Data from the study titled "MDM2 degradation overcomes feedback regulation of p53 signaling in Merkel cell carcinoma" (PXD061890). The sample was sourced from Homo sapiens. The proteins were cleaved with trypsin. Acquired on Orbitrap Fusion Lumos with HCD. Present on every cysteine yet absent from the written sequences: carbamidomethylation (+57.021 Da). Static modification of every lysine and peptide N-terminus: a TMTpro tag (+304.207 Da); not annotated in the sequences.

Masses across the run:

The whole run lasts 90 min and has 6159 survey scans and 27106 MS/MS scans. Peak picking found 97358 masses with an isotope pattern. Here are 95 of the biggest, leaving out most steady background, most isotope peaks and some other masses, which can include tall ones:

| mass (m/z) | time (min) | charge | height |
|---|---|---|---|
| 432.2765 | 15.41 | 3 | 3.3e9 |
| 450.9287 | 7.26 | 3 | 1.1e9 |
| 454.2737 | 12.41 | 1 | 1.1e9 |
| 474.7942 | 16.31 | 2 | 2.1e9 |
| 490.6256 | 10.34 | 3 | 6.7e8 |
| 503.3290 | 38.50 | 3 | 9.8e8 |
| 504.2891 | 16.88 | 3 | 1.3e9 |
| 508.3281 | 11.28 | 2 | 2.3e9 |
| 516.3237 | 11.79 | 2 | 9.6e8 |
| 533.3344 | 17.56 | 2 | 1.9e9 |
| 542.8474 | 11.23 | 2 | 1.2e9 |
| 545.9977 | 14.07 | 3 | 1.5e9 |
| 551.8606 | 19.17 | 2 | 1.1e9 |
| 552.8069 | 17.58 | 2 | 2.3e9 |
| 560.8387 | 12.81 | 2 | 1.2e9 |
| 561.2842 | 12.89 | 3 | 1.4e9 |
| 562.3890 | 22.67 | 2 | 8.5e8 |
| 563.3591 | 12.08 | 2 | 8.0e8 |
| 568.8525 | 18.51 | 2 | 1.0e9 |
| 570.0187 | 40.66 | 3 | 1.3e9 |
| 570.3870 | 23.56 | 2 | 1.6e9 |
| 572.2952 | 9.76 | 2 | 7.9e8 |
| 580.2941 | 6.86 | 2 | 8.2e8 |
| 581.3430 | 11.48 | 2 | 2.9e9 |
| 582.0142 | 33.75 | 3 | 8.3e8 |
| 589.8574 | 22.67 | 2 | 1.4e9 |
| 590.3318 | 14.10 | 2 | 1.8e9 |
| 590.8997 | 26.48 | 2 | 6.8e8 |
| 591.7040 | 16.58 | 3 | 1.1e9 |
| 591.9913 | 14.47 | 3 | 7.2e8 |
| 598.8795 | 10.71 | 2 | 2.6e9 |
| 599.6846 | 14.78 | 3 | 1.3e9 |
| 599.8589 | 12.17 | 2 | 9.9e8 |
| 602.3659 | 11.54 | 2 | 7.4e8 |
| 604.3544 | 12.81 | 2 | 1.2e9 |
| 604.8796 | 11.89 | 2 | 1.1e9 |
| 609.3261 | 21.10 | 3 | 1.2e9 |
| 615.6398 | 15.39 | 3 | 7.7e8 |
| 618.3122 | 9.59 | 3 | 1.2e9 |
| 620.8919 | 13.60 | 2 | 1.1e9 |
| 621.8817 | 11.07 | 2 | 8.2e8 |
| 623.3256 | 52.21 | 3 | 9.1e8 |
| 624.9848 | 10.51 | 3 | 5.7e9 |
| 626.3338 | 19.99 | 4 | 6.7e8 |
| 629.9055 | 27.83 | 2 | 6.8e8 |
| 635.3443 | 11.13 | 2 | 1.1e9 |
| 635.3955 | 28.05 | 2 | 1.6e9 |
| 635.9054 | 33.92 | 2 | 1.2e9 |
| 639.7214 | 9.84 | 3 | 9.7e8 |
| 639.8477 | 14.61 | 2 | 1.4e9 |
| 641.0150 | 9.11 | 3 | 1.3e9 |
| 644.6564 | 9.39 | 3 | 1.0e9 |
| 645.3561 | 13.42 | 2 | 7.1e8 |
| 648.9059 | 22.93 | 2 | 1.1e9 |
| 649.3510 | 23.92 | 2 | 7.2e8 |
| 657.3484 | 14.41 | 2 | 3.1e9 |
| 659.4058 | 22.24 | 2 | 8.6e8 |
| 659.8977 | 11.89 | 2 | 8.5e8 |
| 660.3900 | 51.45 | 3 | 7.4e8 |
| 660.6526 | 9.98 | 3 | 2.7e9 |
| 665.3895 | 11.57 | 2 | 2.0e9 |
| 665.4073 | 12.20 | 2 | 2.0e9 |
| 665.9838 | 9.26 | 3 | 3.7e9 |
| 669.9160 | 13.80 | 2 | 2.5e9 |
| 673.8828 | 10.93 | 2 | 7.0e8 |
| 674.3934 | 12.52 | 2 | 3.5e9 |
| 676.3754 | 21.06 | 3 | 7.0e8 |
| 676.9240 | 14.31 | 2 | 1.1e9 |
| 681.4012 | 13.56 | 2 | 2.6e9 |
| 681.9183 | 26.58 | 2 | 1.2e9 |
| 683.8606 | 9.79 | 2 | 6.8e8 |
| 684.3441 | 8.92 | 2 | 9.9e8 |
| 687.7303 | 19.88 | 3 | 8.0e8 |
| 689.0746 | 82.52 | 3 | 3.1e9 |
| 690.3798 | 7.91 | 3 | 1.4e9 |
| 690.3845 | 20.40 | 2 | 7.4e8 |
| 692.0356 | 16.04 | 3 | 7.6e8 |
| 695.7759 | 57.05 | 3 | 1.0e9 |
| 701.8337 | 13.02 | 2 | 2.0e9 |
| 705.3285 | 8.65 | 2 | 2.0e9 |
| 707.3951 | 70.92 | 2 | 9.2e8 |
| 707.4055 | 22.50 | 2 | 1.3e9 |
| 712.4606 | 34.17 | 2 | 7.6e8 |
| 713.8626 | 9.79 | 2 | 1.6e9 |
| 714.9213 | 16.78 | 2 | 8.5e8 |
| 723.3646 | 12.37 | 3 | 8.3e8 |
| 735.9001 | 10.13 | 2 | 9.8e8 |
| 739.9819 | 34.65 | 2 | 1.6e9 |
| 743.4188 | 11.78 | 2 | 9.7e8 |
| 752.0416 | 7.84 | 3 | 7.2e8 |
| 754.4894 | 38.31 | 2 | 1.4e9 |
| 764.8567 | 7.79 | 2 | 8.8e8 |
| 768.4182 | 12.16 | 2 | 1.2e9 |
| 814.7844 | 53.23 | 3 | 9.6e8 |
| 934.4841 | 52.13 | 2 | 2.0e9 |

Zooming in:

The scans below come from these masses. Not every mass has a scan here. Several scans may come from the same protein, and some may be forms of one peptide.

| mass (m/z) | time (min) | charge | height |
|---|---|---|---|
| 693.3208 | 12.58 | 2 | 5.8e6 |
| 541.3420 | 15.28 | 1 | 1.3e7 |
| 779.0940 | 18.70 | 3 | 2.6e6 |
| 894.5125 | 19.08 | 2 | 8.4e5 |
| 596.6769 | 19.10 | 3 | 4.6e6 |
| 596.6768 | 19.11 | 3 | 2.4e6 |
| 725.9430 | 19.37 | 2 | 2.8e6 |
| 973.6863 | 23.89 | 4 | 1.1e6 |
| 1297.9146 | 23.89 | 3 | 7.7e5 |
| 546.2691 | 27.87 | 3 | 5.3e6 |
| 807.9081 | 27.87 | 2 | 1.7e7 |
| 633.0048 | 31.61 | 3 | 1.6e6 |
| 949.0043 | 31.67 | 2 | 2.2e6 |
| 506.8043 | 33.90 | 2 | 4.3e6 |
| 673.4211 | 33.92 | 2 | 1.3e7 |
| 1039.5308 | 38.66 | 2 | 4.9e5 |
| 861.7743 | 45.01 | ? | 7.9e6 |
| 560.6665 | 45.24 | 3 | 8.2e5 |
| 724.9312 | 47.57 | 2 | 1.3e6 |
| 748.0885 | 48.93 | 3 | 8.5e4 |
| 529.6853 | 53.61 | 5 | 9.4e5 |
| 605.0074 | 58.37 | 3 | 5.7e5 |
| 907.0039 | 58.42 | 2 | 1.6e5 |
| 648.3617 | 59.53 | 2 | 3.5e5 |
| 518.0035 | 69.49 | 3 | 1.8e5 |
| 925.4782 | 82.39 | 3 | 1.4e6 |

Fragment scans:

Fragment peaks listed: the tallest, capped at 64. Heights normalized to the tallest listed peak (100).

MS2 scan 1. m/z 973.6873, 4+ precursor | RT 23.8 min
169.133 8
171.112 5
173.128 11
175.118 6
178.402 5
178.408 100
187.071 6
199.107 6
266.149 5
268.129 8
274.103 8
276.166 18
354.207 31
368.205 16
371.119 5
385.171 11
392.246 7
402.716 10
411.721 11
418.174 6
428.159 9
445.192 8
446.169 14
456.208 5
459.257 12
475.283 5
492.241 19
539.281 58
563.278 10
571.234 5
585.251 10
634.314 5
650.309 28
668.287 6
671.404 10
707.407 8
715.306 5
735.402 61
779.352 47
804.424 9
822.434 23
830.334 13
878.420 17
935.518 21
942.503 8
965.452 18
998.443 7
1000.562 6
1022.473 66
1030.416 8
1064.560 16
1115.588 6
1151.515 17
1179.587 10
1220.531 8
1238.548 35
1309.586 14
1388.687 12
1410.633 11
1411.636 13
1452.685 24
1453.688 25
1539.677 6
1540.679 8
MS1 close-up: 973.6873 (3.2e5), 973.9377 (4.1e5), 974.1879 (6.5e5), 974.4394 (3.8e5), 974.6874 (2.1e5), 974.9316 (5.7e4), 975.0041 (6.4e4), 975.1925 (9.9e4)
Peptide matches:
1) SM(ox)PVSLEDSGEPTSCPATDAETASEGSVESASETR, confident
Fragment assignments:
| m/z | ion |
|---|---|
| 1022.473 | y10 |
| 735.402 | b4 |
| 539.281 | b2 |
| 779.352 | y7 |
| 1238.548 | y12 |
| 650.309 | y6 |
| 1453.688 | b11 iso1 |
| 1452.685 | b11 |
| 822.434 | b5 |
| 935.518 | b6 |
| 492.241 | y4 |
| 276.166 | y2 |
| 965.452 | y9 |
| 1151.515 | y11 |
| 878.420 | y8 |
| 1064.560 | b7 |
| 446.169 | PTSC internal |
| 1309.586 | y13 |
| 1411.636 | y14 iso1 |
| 1388.687 | b11-64 |
| 385.171 | GEPT internal |
| 1410.633 | y14 |
| 563.278 | y5 |
| 585.251 | PATDAE internal |
| 1179.587 | b8 |
| 671.404 | b4-64 |
| 804.424 | b5-18 |
| 445.192 | SLED internal |
| 1220.531 | y24^2 |
| 707.407 | a4 |
| 274.103 | SGE internal |
| 1540.679 | y15 iso1 |
| 392.246 | b1 |
| 175.118 | y1 |
| 1539.677 | y15 |
| 199.107 | PT internal |
| 1000.562 | b7-64 |
| 187.071 | GE internal |
| 1115.588 | b8-64 |
| 171.112 | PT-28 internal |
| 456.208 | PATDA internal |
| 475.283 | b2-64 |

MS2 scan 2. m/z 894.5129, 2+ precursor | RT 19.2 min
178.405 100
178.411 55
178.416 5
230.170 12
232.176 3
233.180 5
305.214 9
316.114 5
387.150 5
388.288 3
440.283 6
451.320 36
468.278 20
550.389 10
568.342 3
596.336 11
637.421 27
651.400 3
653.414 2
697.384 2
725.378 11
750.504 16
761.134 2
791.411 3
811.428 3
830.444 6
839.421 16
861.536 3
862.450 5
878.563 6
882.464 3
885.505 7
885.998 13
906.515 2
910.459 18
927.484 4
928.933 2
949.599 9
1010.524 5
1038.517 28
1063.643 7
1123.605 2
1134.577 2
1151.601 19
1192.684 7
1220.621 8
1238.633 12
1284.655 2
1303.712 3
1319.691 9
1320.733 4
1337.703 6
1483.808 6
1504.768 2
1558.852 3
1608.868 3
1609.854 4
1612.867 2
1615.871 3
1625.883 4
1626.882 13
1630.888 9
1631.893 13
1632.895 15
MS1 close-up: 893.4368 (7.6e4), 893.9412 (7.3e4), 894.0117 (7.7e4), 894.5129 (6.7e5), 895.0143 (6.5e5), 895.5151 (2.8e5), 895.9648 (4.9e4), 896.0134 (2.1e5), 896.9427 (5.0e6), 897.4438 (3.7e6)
Peptide matches:
1) YQENAQLSVK, confident
Fragment assignments:
| m/z | ion |
|---|---|
| 451.320 | y1 |
| 1038.517 | b6 |
| 637.421 | y3 |
| 468.278 | b1 |
| 1151.601 | b7 |
| 910.459 | b5 |
| 750.504 | y4 |
| 839.421 | b4 |
| 885.998 | precursor-17^2 |
| 1238.633 | b8 |
| 596.336 | b2 |
| 725.378 | b3 |
| 550.389 | y2 |
| 1319.691 | b9-18 |
| 305.214 | tag ion |
| 949.599 | y6 |
| 1220.621 | b8-18 |
| 1063.643 | y7 |
| 1192.684 | y8 |
| 885.505 | precursor-18^2 |
| 440.283 | a1 |
| 878.563 | y5 |
| 1337.703 | b9 |
| 1010.524 | a6 |
| 1320.733 | y9 |
| 882.464 | a5 |
| 568.342 | a2 |
| 861.536 | y5-17 |
| 811.428 | a4 |
| 1303.712 | y9-17 |
| 697.384 | a3 |
| 1123.605 | a7 |
| 1134.577 | b7-17 |

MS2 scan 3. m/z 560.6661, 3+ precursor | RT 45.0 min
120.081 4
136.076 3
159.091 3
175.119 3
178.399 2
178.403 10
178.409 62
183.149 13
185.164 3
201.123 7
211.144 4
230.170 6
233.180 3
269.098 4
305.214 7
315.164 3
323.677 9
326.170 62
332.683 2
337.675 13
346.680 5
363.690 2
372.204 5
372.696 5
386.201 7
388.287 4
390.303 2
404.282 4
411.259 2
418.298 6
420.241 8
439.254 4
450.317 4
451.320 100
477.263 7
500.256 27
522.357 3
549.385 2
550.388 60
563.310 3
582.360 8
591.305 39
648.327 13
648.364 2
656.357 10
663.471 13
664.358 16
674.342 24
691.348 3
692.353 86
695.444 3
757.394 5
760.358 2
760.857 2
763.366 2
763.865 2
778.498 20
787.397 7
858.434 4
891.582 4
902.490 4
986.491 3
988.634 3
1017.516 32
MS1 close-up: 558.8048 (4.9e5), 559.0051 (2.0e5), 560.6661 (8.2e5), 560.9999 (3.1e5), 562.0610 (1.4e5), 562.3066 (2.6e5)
Peptide matches:
1) DGNTPLDLVK, confident
Fragment assignments:
| m/z | ion |
|---|---|
| 451.320 | y1 |
| 692.353 | b4 |
| 326.170 | PLD internal |
| 550.388 | y2 |
| 591.305 | b3 |
| 1017.516 | b7 |
| 674.342 | b4-18 |
| 778.498 | y4 |
| 664.358 | a4 |
| 663.471 | y3 |
| 183.149 | PL-28 internal |
| 420.241 | b1 |
| 477.263 | b2 |
| 305.214 | tag ion |
| 439.254 | PLDL internal |
| 891.582 | y5 |
| 902.490 | b6 |
| 211.144 | PL internal |
| 563.310 | a3 |
| 988.634 | y6 |

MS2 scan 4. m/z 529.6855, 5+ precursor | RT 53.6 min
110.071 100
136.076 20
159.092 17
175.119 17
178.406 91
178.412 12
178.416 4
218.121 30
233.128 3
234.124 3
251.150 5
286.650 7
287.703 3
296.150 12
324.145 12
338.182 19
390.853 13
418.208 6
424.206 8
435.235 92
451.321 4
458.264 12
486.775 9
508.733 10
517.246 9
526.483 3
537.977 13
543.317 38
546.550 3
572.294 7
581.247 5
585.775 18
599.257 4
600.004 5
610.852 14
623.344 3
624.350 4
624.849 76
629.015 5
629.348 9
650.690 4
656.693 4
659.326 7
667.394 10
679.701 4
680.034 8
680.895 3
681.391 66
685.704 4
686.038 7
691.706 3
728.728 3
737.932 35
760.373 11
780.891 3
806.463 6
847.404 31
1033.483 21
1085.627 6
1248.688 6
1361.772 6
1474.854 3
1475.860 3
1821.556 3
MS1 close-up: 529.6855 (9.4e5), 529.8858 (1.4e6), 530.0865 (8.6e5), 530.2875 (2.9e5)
Peptide matches:
1) LRPEDGLYLIHWSTSHPYR, confident
Fragment assignments:
| m/z | ion |
|---|---|
| 110.071 | immonium H |
| 435.235 | y3 |
| 624.849 | b8^2 |
| 681.391 | b9^2 |
| 543.317 | b7^2 |
| 737.932 | b10^2 |
| 847.404 | y7 |
| 218.121 | y3^2 |
| 1033.483 | y8 |
| 136.076 | immonium Y |
| 338.182 | y2 |
| 585.775 | y9^2 |
| 159.092 | immonium W |
| 175.119 | y1 |
| 537.977 | b11^3 |
| 390.853 | y9^3 |
| 324.145 | HW internal |
| 296.150 | HW-28 internal |
| 458.264 | b5^2 |
| 760.373 | y6 |
| 508.733 | y8-17^2 |
| 629.348 | b13^3 iso1 |
| 486.775 | b6^2 |
| 517.246 | y8^2 |
| 424.206 | y7^2 |
| 572.294 | y4 |
| 286.650 | y4^2 |
| 659.326 | y5 |
| 806.463 | b11^2 |
| 1248.688 | b8 |
| 1085.627 | b7 |
| 418.208 | y3-17 |
| 1361.772 | b9 |
| 600.004 | b12^3 |
| 629.015 | b13^3 |
| 251.150 | IH internal |
| 1475.860 | b10 iso1 |
| 1474.854 | b10 |
| 287.703 | b2^2 |
| 691.706 | b15^3 |

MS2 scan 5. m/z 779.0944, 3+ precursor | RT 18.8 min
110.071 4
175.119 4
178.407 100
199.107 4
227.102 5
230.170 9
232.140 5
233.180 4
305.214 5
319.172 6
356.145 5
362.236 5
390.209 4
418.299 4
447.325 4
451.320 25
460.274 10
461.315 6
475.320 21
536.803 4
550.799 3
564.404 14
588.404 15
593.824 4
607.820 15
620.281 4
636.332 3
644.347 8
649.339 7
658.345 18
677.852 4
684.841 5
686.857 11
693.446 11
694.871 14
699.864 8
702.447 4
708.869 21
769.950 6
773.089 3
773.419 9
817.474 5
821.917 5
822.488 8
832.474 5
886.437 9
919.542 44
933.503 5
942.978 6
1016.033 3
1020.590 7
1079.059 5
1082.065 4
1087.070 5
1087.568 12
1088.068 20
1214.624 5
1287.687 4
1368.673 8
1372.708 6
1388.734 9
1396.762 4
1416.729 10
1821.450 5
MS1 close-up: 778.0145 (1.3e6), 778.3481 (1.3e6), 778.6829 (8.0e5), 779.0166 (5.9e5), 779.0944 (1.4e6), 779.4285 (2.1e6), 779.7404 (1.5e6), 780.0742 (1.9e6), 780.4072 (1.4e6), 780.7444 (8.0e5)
Peptide matches:
1) RPNWNQNTTPEELK, confident
Fragment assignments:
| m/z | ion |
|---|---|
| 919.542 | y5 |
| 451.320 | y1 |
| 708.869 | b9^2 |
| 658.345 | b8^2 |
| 607.820 | b7^2 |
| 564.404 | y2 |
| 693.446 | y3 |
| 460.274 | y5^2 |
| 1416.729 | b9 |
| 773.419 | precursor-17^3 |
| 1388.734 | a9 |
| 886.437 | b12^2 |
| 822.488 | y4 |
| 699.864 | b9-18^2 |
| 649.339 | b8-18^2 |
| 1020.590 | y6 |
| 942.978 | b13^2 |
| 461.315 | b1 |
| 356.145 | PEE internal |
| 1214.624 | b7 |
| 305.214 | tag ion |
| 821.917 | b11^2 |
| 550.799 | b6^2 |
| 773.089 | precursor-18^3 |

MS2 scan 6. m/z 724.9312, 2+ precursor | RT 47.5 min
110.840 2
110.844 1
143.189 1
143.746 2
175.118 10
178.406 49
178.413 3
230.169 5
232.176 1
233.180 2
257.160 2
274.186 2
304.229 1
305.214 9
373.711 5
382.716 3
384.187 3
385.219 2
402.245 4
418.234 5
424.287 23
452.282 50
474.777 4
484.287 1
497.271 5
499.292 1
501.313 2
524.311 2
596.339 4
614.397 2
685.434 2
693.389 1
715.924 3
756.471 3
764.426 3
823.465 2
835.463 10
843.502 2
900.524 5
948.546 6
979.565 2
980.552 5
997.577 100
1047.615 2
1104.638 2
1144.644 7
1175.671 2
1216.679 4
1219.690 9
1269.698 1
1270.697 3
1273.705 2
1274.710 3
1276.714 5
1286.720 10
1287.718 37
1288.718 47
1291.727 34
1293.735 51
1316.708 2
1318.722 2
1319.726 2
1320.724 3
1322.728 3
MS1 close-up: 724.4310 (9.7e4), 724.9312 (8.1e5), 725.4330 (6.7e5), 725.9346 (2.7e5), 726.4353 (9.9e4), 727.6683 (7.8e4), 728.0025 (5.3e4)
Peptide matches:
1) FPGSAALVGAVR, confident
Fragment assignments:
| m/z | ion |
|---|---|
| 997.577 | y11 |
| 452.282 | b1 |
| 424.287 | a1 |
| 835.463 | b6 |
| 175.118 | y1 |
| 305.214 | tag ion |
| 948.546 | b7 |
| 497.271 | PGSAAL internal |
| 900.524 | y10 |
| 980.552 | y11-17 |
| 402.245 | y4 |
| 384.187 | PGSAA internal |
| 756.471 | y8 |
| 764.426 | b5 |
| 715.924 | precursor-18^2 |
| 385.219 | y4-17 |
| 1047.615 | b8 |
| 1175.671 | b10 |
| 685.434 | y7 |
| 843.502 | y9 |
| 257.160 | y2-17 |
| 501.313 | y5 |
| 274.186 | y2 |
| 614.397 | y6 |
| 1104.638 | b9 |
| 979.565 | y11-18 |
| 499.292 | y11^2 |
| 484.287 | y5-17 |
| 693.389 | b4 |

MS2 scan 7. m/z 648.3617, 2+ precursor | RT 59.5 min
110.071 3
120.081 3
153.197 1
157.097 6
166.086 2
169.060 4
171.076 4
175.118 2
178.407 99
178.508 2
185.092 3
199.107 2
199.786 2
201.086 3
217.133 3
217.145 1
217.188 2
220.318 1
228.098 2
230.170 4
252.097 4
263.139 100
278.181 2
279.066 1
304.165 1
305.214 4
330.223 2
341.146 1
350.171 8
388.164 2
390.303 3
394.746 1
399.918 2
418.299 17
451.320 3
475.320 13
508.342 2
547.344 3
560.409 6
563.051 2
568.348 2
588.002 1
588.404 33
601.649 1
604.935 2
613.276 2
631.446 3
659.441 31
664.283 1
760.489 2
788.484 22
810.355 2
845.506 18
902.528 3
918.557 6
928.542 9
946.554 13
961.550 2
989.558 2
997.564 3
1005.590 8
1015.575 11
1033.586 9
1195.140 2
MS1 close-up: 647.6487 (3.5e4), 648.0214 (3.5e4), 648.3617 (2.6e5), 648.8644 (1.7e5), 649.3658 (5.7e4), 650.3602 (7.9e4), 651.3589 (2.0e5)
Peptide matches:
1) LGLAEGTSPF, confident
Fragment assignments:
| m/z | ion |
|---|---|
| 263.139 | y2 |
| 588.404 | b3 |
| 659.441 | b4 |
| 788.484 | b5 |
| 845.506 | b6 |
| 418.299 | b1 |
| 475.320 | b2 |
| 946.554 | b7 |
| 1015.575 | b8-18 |
| 928.542 | b7-18 |
| 1033.586 | b8 |
| 350.171 | y3 |
| 1005.590 | a8 |
| 157.097 | SP-28 internal |
| 560.409 | a3 |
| 918.557 | a7 |
| 305.214 | tag ion |
| 390.303 | a1 |
| 120.081 | immonium F |
| 185.092 | SP internal |
| 201.086 | AE internal |
| 631.446 | a4 |
| 760.489 | a5 |
| 166.086 | y1 |

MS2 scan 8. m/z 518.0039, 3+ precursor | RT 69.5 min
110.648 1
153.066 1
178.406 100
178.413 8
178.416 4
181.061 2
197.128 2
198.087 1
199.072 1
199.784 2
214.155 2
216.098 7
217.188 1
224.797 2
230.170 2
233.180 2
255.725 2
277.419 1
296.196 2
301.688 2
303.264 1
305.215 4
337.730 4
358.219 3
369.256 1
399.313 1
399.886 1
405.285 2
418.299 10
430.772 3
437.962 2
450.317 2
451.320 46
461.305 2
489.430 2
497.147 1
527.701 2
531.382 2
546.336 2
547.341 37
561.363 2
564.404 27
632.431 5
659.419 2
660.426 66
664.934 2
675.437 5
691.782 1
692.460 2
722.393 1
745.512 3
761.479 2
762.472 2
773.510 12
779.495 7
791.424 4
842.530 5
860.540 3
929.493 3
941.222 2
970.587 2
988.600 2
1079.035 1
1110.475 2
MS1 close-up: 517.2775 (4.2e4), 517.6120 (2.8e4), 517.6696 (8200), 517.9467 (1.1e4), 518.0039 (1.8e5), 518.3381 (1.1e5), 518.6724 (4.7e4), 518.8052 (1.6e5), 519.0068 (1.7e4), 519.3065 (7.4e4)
Peptide matches:
1) LELISQLK, leaning
2) LELLSQIK, doubtful
The I/L forms fit the peaks equally well.
Fragment assignments, assuming the first:
| m/z | ion |
|---|---|
| 660.426 | b3 |
| 451.320 | y1 |
| 547.341 | b2 |
| 564.404 | y2 |
| 773.510 | b4 |
| 418.299 | b1 |
| 779.495 | y4 |
| 216.098 | SQ internal |
| 675.437 | y3-17 |
| 632.431 | a3 |
| 842.530 | b5-18 |
| 305.215 | tag ion |
| 860.540 | b5 |
| 745.512 | a4 |
| 762.472 | y4-17 |
| 692.460 | y3 |
| 761.479 | y4-18 |
| 988.600 | b6 |
| 970.587 | b6-18 |
| 198.087 | SQ-18 internal |

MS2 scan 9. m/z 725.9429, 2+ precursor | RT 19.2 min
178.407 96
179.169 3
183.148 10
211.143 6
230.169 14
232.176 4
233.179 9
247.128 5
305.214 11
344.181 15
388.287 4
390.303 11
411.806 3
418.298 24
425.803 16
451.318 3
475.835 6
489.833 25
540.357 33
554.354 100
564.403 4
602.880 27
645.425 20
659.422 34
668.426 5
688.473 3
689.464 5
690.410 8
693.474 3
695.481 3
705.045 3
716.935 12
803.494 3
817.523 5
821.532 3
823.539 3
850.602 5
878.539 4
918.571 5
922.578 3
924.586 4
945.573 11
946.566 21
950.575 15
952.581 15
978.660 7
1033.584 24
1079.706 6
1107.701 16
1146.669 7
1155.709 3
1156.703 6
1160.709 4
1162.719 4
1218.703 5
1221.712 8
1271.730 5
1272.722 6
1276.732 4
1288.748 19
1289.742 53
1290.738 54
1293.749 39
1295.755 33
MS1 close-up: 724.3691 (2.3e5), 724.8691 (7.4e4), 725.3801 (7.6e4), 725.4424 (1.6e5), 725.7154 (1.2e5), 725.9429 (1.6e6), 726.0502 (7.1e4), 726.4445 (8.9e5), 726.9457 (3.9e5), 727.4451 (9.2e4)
Peptide matches:
1) IKQEPLD, fairly confident
2) LKQEPLD, doubtful
The I/L forms fit the peaks equally well.
Fragment assignments, assuming the first:
| m/z | ion |
|---|---|
| 554.354 | b4^2 |
| 659.422 | b6^2 |
| 602.880 | b5^2 |
| 1033.584 | y6 |
| 418.298 | b1 |
| 1107.701 | b4 |
| 344.181 | y3 |
| 716.935 | precursor-18^2 |
| 305.214 | tag ion |
| 390.303 | a1 |
| 690.410 | KQE internal |
| 978.660 | b3 |
| 1079.706 | a4 |
| 850.602 | b2 |
| 247.128 | y2 |

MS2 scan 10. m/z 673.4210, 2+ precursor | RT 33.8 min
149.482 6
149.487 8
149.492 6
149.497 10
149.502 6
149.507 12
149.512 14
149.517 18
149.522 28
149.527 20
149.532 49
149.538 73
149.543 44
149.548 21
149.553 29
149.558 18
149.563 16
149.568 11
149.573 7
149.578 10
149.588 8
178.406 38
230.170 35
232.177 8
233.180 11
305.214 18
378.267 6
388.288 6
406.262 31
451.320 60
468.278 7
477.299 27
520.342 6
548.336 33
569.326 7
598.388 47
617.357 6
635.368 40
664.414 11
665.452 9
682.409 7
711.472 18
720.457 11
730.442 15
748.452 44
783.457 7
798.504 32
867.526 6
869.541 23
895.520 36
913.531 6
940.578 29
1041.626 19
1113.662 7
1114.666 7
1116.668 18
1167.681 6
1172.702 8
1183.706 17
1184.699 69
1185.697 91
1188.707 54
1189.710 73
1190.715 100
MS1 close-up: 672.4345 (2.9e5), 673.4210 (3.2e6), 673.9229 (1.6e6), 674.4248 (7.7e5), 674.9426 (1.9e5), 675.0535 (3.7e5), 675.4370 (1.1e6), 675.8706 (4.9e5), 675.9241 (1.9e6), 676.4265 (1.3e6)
Peptide matches:
1) GVSSLFK, fairly confident
Fragment assignments:
| m/z | ion |
|---|---|
| 451.320 | y1 |
| 598.388 | y2 |
| 748.452 | b5 |
| 635.368 | b4 |
| 895.520 | b6 |
| 548.336 | b3 |
| 798.504 | y4 |
| 711.472 | y3 |
| 305.214 | tag ion |
| 730.442 | b5-18 |
| 720.457 | a5 |
| 664.414 | precursor-18^2 |
| 520.342 | a3 |
| 617.357 | b4-18 |
| 867.526 | y5-18 |

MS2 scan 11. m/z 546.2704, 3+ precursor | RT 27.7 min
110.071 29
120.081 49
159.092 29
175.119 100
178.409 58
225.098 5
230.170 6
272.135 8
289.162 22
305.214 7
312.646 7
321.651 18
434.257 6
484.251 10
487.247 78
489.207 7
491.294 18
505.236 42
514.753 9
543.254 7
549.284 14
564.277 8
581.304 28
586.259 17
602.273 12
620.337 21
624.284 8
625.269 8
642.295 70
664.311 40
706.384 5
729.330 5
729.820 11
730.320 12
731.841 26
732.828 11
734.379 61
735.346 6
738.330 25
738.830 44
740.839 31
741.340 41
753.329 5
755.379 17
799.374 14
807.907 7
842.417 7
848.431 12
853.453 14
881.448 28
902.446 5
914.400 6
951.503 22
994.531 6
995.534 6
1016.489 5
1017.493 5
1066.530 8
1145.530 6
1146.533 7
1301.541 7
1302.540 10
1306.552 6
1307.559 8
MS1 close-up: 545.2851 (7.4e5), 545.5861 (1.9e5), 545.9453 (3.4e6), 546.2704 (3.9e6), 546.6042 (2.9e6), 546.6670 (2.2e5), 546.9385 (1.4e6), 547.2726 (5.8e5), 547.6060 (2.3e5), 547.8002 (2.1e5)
Peptide matches: no reliable match

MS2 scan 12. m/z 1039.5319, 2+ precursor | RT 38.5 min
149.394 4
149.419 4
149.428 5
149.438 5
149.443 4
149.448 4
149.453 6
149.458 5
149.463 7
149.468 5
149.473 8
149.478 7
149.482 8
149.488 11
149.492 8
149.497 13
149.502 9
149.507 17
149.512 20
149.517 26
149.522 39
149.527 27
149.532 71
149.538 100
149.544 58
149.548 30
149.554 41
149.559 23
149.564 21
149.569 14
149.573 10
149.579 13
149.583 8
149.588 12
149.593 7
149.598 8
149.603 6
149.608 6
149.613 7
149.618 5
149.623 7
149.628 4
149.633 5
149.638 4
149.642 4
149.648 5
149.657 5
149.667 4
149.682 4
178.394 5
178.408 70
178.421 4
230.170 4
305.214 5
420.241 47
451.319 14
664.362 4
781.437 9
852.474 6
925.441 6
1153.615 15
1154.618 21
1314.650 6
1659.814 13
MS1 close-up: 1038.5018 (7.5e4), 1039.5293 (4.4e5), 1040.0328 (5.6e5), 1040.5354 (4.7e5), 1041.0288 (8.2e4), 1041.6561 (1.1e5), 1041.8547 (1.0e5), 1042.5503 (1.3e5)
Peptide matches:
1) DPFTCPGFASQDK, fairly confident
Fragment assignments:
| m/z | ion |
|---|---|
| 420.241 | b1 |
| 1154.618 | y8 iso1 |
| 1153.615 | y8 |
| 451.319 | y1 |
| 781.437 | y4 |
| 925.441 | b5 |
| 852.474 | y5 |
| 305.214 | tag ion |
| 664.362 | b3 |

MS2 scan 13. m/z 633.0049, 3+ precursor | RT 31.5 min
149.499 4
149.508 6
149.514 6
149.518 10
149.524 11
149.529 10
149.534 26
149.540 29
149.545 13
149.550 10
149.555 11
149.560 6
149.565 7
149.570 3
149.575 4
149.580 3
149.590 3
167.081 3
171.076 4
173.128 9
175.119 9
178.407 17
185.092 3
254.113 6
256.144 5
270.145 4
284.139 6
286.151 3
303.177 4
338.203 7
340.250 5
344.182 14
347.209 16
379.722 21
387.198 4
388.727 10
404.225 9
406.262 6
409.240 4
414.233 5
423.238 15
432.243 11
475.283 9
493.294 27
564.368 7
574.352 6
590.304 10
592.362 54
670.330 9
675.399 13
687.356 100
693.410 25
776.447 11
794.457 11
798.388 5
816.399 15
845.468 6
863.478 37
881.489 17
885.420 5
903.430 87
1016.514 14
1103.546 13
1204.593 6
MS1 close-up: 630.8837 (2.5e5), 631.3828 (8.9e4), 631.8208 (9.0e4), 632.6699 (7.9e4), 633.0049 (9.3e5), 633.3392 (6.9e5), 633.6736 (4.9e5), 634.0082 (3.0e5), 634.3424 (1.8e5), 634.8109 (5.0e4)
Peptide matches:
1) TSVTTSISEPWTQR, confident
Fragment assignments:
| m/z | ion |
|---|---|
| 687.356 | y5 |
| 903.430 | y7 |
| 592.362 | b3 |
| 863.478 | b6-18 |
| 493.294 | b2 |
| 693.410 | b4 |
| 881.489 | b6 |
| 816.399 | y6 |
| 344.182 | y5^2 |
| 1016.514 | y8 |
| 1103.546 | y9 |
| 675.399 | b4-18 |
| 776.447 | b5-18 |
| 794.457 | b5 |
| 590.304 | y4 |
| 670.330 | y5-17 |
| 175.119 | y1 |
| 475.283 | b2-18 |
| 404.225 | y3 |
| 564.368 | a3 |
| 406.262 | b1 |
| 1204.593 | y10 |
| 284.139 | PW internal |
| 574.352 | b3-18 |
| 885.420 | y7-18 |
| 256.144 | PW-28 internal |
| 798.388 | y6-18 |
| 303.177 | y2 |
| 387.198 | y3-17 |
| 286.151 | y2-17 |

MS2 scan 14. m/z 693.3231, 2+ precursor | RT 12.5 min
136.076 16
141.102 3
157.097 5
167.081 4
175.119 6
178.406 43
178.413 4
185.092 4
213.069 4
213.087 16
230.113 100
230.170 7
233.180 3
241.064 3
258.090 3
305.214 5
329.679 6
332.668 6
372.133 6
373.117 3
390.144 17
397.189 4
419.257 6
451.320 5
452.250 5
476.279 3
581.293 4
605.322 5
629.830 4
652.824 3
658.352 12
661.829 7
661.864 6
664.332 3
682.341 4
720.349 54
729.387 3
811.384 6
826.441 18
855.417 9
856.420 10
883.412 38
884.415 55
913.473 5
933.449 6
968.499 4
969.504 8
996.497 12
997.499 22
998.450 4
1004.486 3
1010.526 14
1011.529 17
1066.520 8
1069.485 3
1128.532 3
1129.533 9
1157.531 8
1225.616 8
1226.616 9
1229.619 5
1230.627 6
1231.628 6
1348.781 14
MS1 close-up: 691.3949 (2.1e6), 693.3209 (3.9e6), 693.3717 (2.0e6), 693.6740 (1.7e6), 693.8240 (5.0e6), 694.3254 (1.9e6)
Peptide matches:
1) NGEDYICPN, confident
Fragment assignments:
| m/z | ion |
|---|---|
| 230.113 | y2 |
| 720.349 | b4 |
| 883.412 | b5 |
| 390.144 | y3 |
| 213.087 | y2-17 |
| 136.076 | immonium Y |
| 996.497 | b6 |
| 856.420 | a5 iso1 |
| 855.417 | a5 |
| 419.257 | b1 |
| 372.133 | y3-18 |
| 305.214 | tag ion |
| 605.322 | b3 |
| 968.499 | a6 |
| 373.117 | y3-17 |
| 476.279 | b2 |

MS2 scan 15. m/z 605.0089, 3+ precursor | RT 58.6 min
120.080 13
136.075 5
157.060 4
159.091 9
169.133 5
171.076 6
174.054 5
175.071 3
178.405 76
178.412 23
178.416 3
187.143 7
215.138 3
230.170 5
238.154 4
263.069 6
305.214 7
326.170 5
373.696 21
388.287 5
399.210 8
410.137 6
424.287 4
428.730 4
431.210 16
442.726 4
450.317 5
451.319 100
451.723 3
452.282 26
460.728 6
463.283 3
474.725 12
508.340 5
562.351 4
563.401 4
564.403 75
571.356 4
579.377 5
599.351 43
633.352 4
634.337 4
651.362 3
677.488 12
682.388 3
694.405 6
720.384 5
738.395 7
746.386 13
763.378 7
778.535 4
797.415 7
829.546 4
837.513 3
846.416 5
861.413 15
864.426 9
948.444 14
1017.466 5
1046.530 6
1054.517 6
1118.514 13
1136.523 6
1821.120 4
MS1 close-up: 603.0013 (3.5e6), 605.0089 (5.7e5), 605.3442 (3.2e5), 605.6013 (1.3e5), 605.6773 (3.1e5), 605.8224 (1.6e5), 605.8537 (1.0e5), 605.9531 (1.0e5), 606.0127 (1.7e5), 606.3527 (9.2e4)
Peptide matches:
1) FFM(ox)DSSTLIK, confident
Fragment assignments:
| m/z | ion |
|---|---|
| 451.319 | y1 |
| 564.403 | y2 |
| 599.351 | b2 |
| 452.282 | b1 |
| 861.413 | b4 |
| 948.444 | b5 |
| 746.386 | b3 |
| 1118.514 | b7-18 |
| 120.080 | immonium F |
| 677.488 | y3 |
| 797.415 | b4-64 |
| 305.214 | tag ion |
| 187.143 | TL-28 internal |
| 1136.523 | b7 |
| 410.137 | FM(ox)D internal |
| 263.069 | M(ox)D internal |
| 1017.466 | b6-18 |
| 571.356 | a2 |
| 778.535 | y4 |
| 157.060 | SS-18 internal |
| 424.287 | a1 |
| 215.138 | TL internal |
| 175.071 | SS internal |
| 682.388 | b3-64 |

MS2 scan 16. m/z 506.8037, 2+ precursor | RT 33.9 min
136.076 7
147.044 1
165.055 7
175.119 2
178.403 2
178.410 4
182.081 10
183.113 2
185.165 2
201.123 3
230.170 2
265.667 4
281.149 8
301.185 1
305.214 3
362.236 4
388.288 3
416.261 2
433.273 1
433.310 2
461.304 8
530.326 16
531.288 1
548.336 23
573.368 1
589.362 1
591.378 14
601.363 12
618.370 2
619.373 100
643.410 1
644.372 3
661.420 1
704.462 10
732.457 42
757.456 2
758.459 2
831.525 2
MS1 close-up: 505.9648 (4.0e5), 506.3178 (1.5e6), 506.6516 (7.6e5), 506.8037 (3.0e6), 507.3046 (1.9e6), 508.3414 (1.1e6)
Peptide matches:
1) GVSAIVY, confident
Fragment assignments:
| m/z | ion |
|---|---|
| 619.373 | b4 |
| 732.457 | b5 |
| 548.336 | b3 |
| 530.326 | b3-18 |
| 591.378 | a4 |
| 601.363 | b4-18 |
| 182.081 | y1 |
| 704.462 | a5 |
| 461.304 | b2 |
| 281.149 | y2 |
| 136.076 | immonium Y |
| 362.236 | b1 |
| 305.214 | tag ion |
| 433.310 | a2 |
| 831.525 | b6 |

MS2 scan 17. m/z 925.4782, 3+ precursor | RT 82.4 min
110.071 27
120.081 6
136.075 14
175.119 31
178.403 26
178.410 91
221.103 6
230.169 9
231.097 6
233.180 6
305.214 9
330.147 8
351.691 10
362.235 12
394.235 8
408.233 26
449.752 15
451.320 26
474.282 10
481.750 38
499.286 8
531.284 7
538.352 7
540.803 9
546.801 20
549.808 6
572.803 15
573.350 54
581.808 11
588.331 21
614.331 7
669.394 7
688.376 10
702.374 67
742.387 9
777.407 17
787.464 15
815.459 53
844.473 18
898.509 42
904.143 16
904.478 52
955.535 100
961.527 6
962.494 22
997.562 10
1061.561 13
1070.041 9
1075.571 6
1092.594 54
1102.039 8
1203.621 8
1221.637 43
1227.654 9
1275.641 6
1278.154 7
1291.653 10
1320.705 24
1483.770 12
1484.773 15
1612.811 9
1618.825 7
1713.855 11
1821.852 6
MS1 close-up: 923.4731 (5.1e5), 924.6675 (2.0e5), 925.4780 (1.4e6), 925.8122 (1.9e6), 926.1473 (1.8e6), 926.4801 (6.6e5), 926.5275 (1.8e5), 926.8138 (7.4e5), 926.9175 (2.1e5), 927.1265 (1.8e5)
Peptide matches:
1) GPENIM(ox)VTEYVEHGPLDVWLR, confident
Fragment assignments:
| m/z | ion |
|---|---|
| 955.535 | y8 |
| 702.374 | b4 |
| 1092.594 | y9 |
| 573.350 | y4 |
| 815.459 | b5 |
| 1221.637 | y10 |
| 898.509 | y7 |
| 175.119 | y1 |
| 110.071 | immonium H |
| 1320.705 | y11 |
| 962.494 | b6 |
| 588.331 | b3 |
| 546.801 | y9^2 |
| 904.143 | precursor-64^3 |
| 787.464 | a5 |
| 1484.773 | y12 iso1 |
| 136.075 | immonium Y |
| 1061.561 | b7 |
| 362.235 | b1 |
| 1483.770 | y12 |
| 1713.855 | y14 |
| 688.376 | y5 |
| 1291.653 | b9 |
| 474.282 | y3 |
| 997.562 | b7-64 |
| 1612.811 | y13 |
| 305.214 | tag ion |
| 1227.654 | b9-64 |
| 742.387 | y12^2 |
| 1203.621 | y10-18 |
| 1618.825 | b12-64 |
| 231.097 | TE internal |
| 1075.571 | y9-17 |

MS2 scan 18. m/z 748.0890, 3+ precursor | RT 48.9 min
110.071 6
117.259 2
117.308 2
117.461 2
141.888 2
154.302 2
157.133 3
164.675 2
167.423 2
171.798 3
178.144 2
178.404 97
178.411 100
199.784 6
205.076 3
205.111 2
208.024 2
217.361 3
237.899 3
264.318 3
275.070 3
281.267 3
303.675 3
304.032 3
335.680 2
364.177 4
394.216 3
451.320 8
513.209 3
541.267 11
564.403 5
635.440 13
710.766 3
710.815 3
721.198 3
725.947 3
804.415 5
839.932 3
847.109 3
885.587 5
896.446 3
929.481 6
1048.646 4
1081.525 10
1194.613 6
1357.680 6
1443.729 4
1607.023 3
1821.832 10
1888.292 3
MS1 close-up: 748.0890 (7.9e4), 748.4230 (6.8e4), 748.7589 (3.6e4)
Peptide matches:
1) GVSSCTNALYHLAIK, confident
Fragment assignments:
| m/z | ion |
|---|---|
| 635.440 | y3 |
| 1081.525 | b8 |
| 451.320 | y1 |
| 110.071 | immonium H |
| 1194.613 | b9 |
| 1357.680 | b10 |
| 885.587 | y5 |
| 564.403 | y2 |
| 804.415 | b12^2 |
| 1048.646 | y6 |
| 896.446 | b6 |
| 839.932 | b13^2 |

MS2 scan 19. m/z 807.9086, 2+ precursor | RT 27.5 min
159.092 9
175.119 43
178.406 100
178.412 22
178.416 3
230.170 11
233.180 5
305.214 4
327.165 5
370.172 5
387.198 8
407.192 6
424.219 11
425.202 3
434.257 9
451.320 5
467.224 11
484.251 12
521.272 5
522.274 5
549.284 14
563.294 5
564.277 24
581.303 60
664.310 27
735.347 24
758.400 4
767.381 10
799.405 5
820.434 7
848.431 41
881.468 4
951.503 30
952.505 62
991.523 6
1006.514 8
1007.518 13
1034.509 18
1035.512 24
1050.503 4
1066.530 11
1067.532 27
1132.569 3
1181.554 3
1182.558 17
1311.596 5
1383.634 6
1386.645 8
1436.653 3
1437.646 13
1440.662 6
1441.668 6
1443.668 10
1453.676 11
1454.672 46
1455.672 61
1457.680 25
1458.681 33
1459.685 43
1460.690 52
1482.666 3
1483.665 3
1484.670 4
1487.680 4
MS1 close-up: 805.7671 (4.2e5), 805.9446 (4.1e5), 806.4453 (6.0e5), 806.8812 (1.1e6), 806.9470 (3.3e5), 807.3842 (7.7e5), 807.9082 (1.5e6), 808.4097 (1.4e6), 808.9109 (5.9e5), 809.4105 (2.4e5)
Peptide matches:
1) EDDALWPPPDR, confident
Fragment assignments:
| m/z | ion |
|---|---|
| 581.303 | y5 |
| 175.119 | y1 |
| 848.431 | b5 |
| 951.503 | y8 |
| 664.310 | b3 |
| 564.277 | y5-17 |
| 735.347 | b4 |
| 1034.509 | b6 |
| 549.284 | b2 |
| 484.251 | y4 |
| 1066.530 | y9 |
| 467.224 | y4-17 |
| 767.381 | y6 |
| 159.092 | immonium W |
| 434.257 | b1 |
| 1006.514 | a6 |
| 387.198 | y3 |
| 820.434 | a5 |
| 407.192 | PPPD internal |
| 370.172 | y3-17 |
| 563.294 | y5-18 |
| 305.214 | tag ion |
| 1181.554 | y10 |

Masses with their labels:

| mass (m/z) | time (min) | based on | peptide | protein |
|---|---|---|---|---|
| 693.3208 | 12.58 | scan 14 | NGEDYICPN | DIDO1 |
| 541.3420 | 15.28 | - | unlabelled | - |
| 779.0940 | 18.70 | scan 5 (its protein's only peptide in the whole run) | RPNWNQNTTPEELK | LSG1 (rests on one peptide) |
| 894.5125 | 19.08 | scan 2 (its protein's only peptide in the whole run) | YQENAQLSVK | HAUS6 (rests on one peptide) |
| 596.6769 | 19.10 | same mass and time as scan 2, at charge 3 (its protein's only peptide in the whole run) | YQENAQLSVK | HAUS6 (rests on one peptide) |
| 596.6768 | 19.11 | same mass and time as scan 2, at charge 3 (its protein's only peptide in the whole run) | YQENAQLSVK | HAUS6 (rests on one peptide) |
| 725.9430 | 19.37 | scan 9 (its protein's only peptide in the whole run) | IKQEPLD | KCTD15 (or a close relative) (rests on one peptide) |
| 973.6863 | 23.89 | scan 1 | SM(ox)PVSLEDSGEPTSCPATDAETASEGSVESASETR | DIDO1 |
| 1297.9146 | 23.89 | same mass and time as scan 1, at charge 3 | SM(ox)PVSLEDSGEPTSCPATDAETASEGSVESASETR | DIDO1 |
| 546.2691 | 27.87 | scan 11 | unlabelled | - |
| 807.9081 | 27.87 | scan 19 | EDDALWPPPDR | MAGOH (or a close relative) |
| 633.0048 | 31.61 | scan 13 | TSVTTSISEPWTQR | AKAP11 |
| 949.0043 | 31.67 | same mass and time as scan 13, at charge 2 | TSVTTSISEPWTQR | AKAP11 |
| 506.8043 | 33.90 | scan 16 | GVSAIVY | ARL8A |
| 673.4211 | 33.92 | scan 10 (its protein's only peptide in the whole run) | GVSSLFK | GBP6 (rests on one peptide) |
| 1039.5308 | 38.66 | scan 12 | DPFTCPGFASQDK | DIDO1 |
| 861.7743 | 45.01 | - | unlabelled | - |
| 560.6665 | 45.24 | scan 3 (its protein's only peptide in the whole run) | DGNTPLDLVK | TNKS (or a close relative) (rests on one peptide) |
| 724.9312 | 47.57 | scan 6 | FPGSAALVGAVR | DIDO1 |
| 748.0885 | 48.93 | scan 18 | GVSSCTNALYHLAIK | AKAP11 |
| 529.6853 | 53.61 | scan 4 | LRPEDGLYLIHWSTSHPYR | TYK2 |
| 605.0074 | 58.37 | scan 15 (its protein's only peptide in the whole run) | FFM(ox)DSSTLIK | ZNF548 (rests on one peptide) |
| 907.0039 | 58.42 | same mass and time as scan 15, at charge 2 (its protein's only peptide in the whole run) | FFM(ox)DSSTLIK | ZNF548 (rests on one peptide) |
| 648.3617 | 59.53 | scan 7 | LGLAEGTSPF | TYK2 |
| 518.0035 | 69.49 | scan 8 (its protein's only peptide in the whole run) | LELISQLK (I or L uncertain) | ZNF483 (or a close relative) (rests on one peptide) |
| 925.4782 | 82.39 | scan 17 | GPENIM(ox)VTEYVEHGPLDVWLR | TYK2 |

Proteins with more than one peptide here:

- Scans 1, 6, 12 and 14: 4 peptides of Death-inducer obliterator 1 (DIDO1, Q9BTC0). These scans cover residues 88-122, 310-318, 628-639 and 1681-1693 of its 2240 residues.
- Scans 4, 7 and 17: 3 peptides of Non-receptor tyrosine-protein kinase TYK2 (TYK2, P29597). These scans cover residues 464-482, 680-700 and 745-754 of its 1187 residues.
- Scans 13 and 18: 2 peptides of A-kinase anchor protein 11 (AKAP11, Q9UKA4). These scans cover residues 266-279 and 572-586 of its 1901 residues.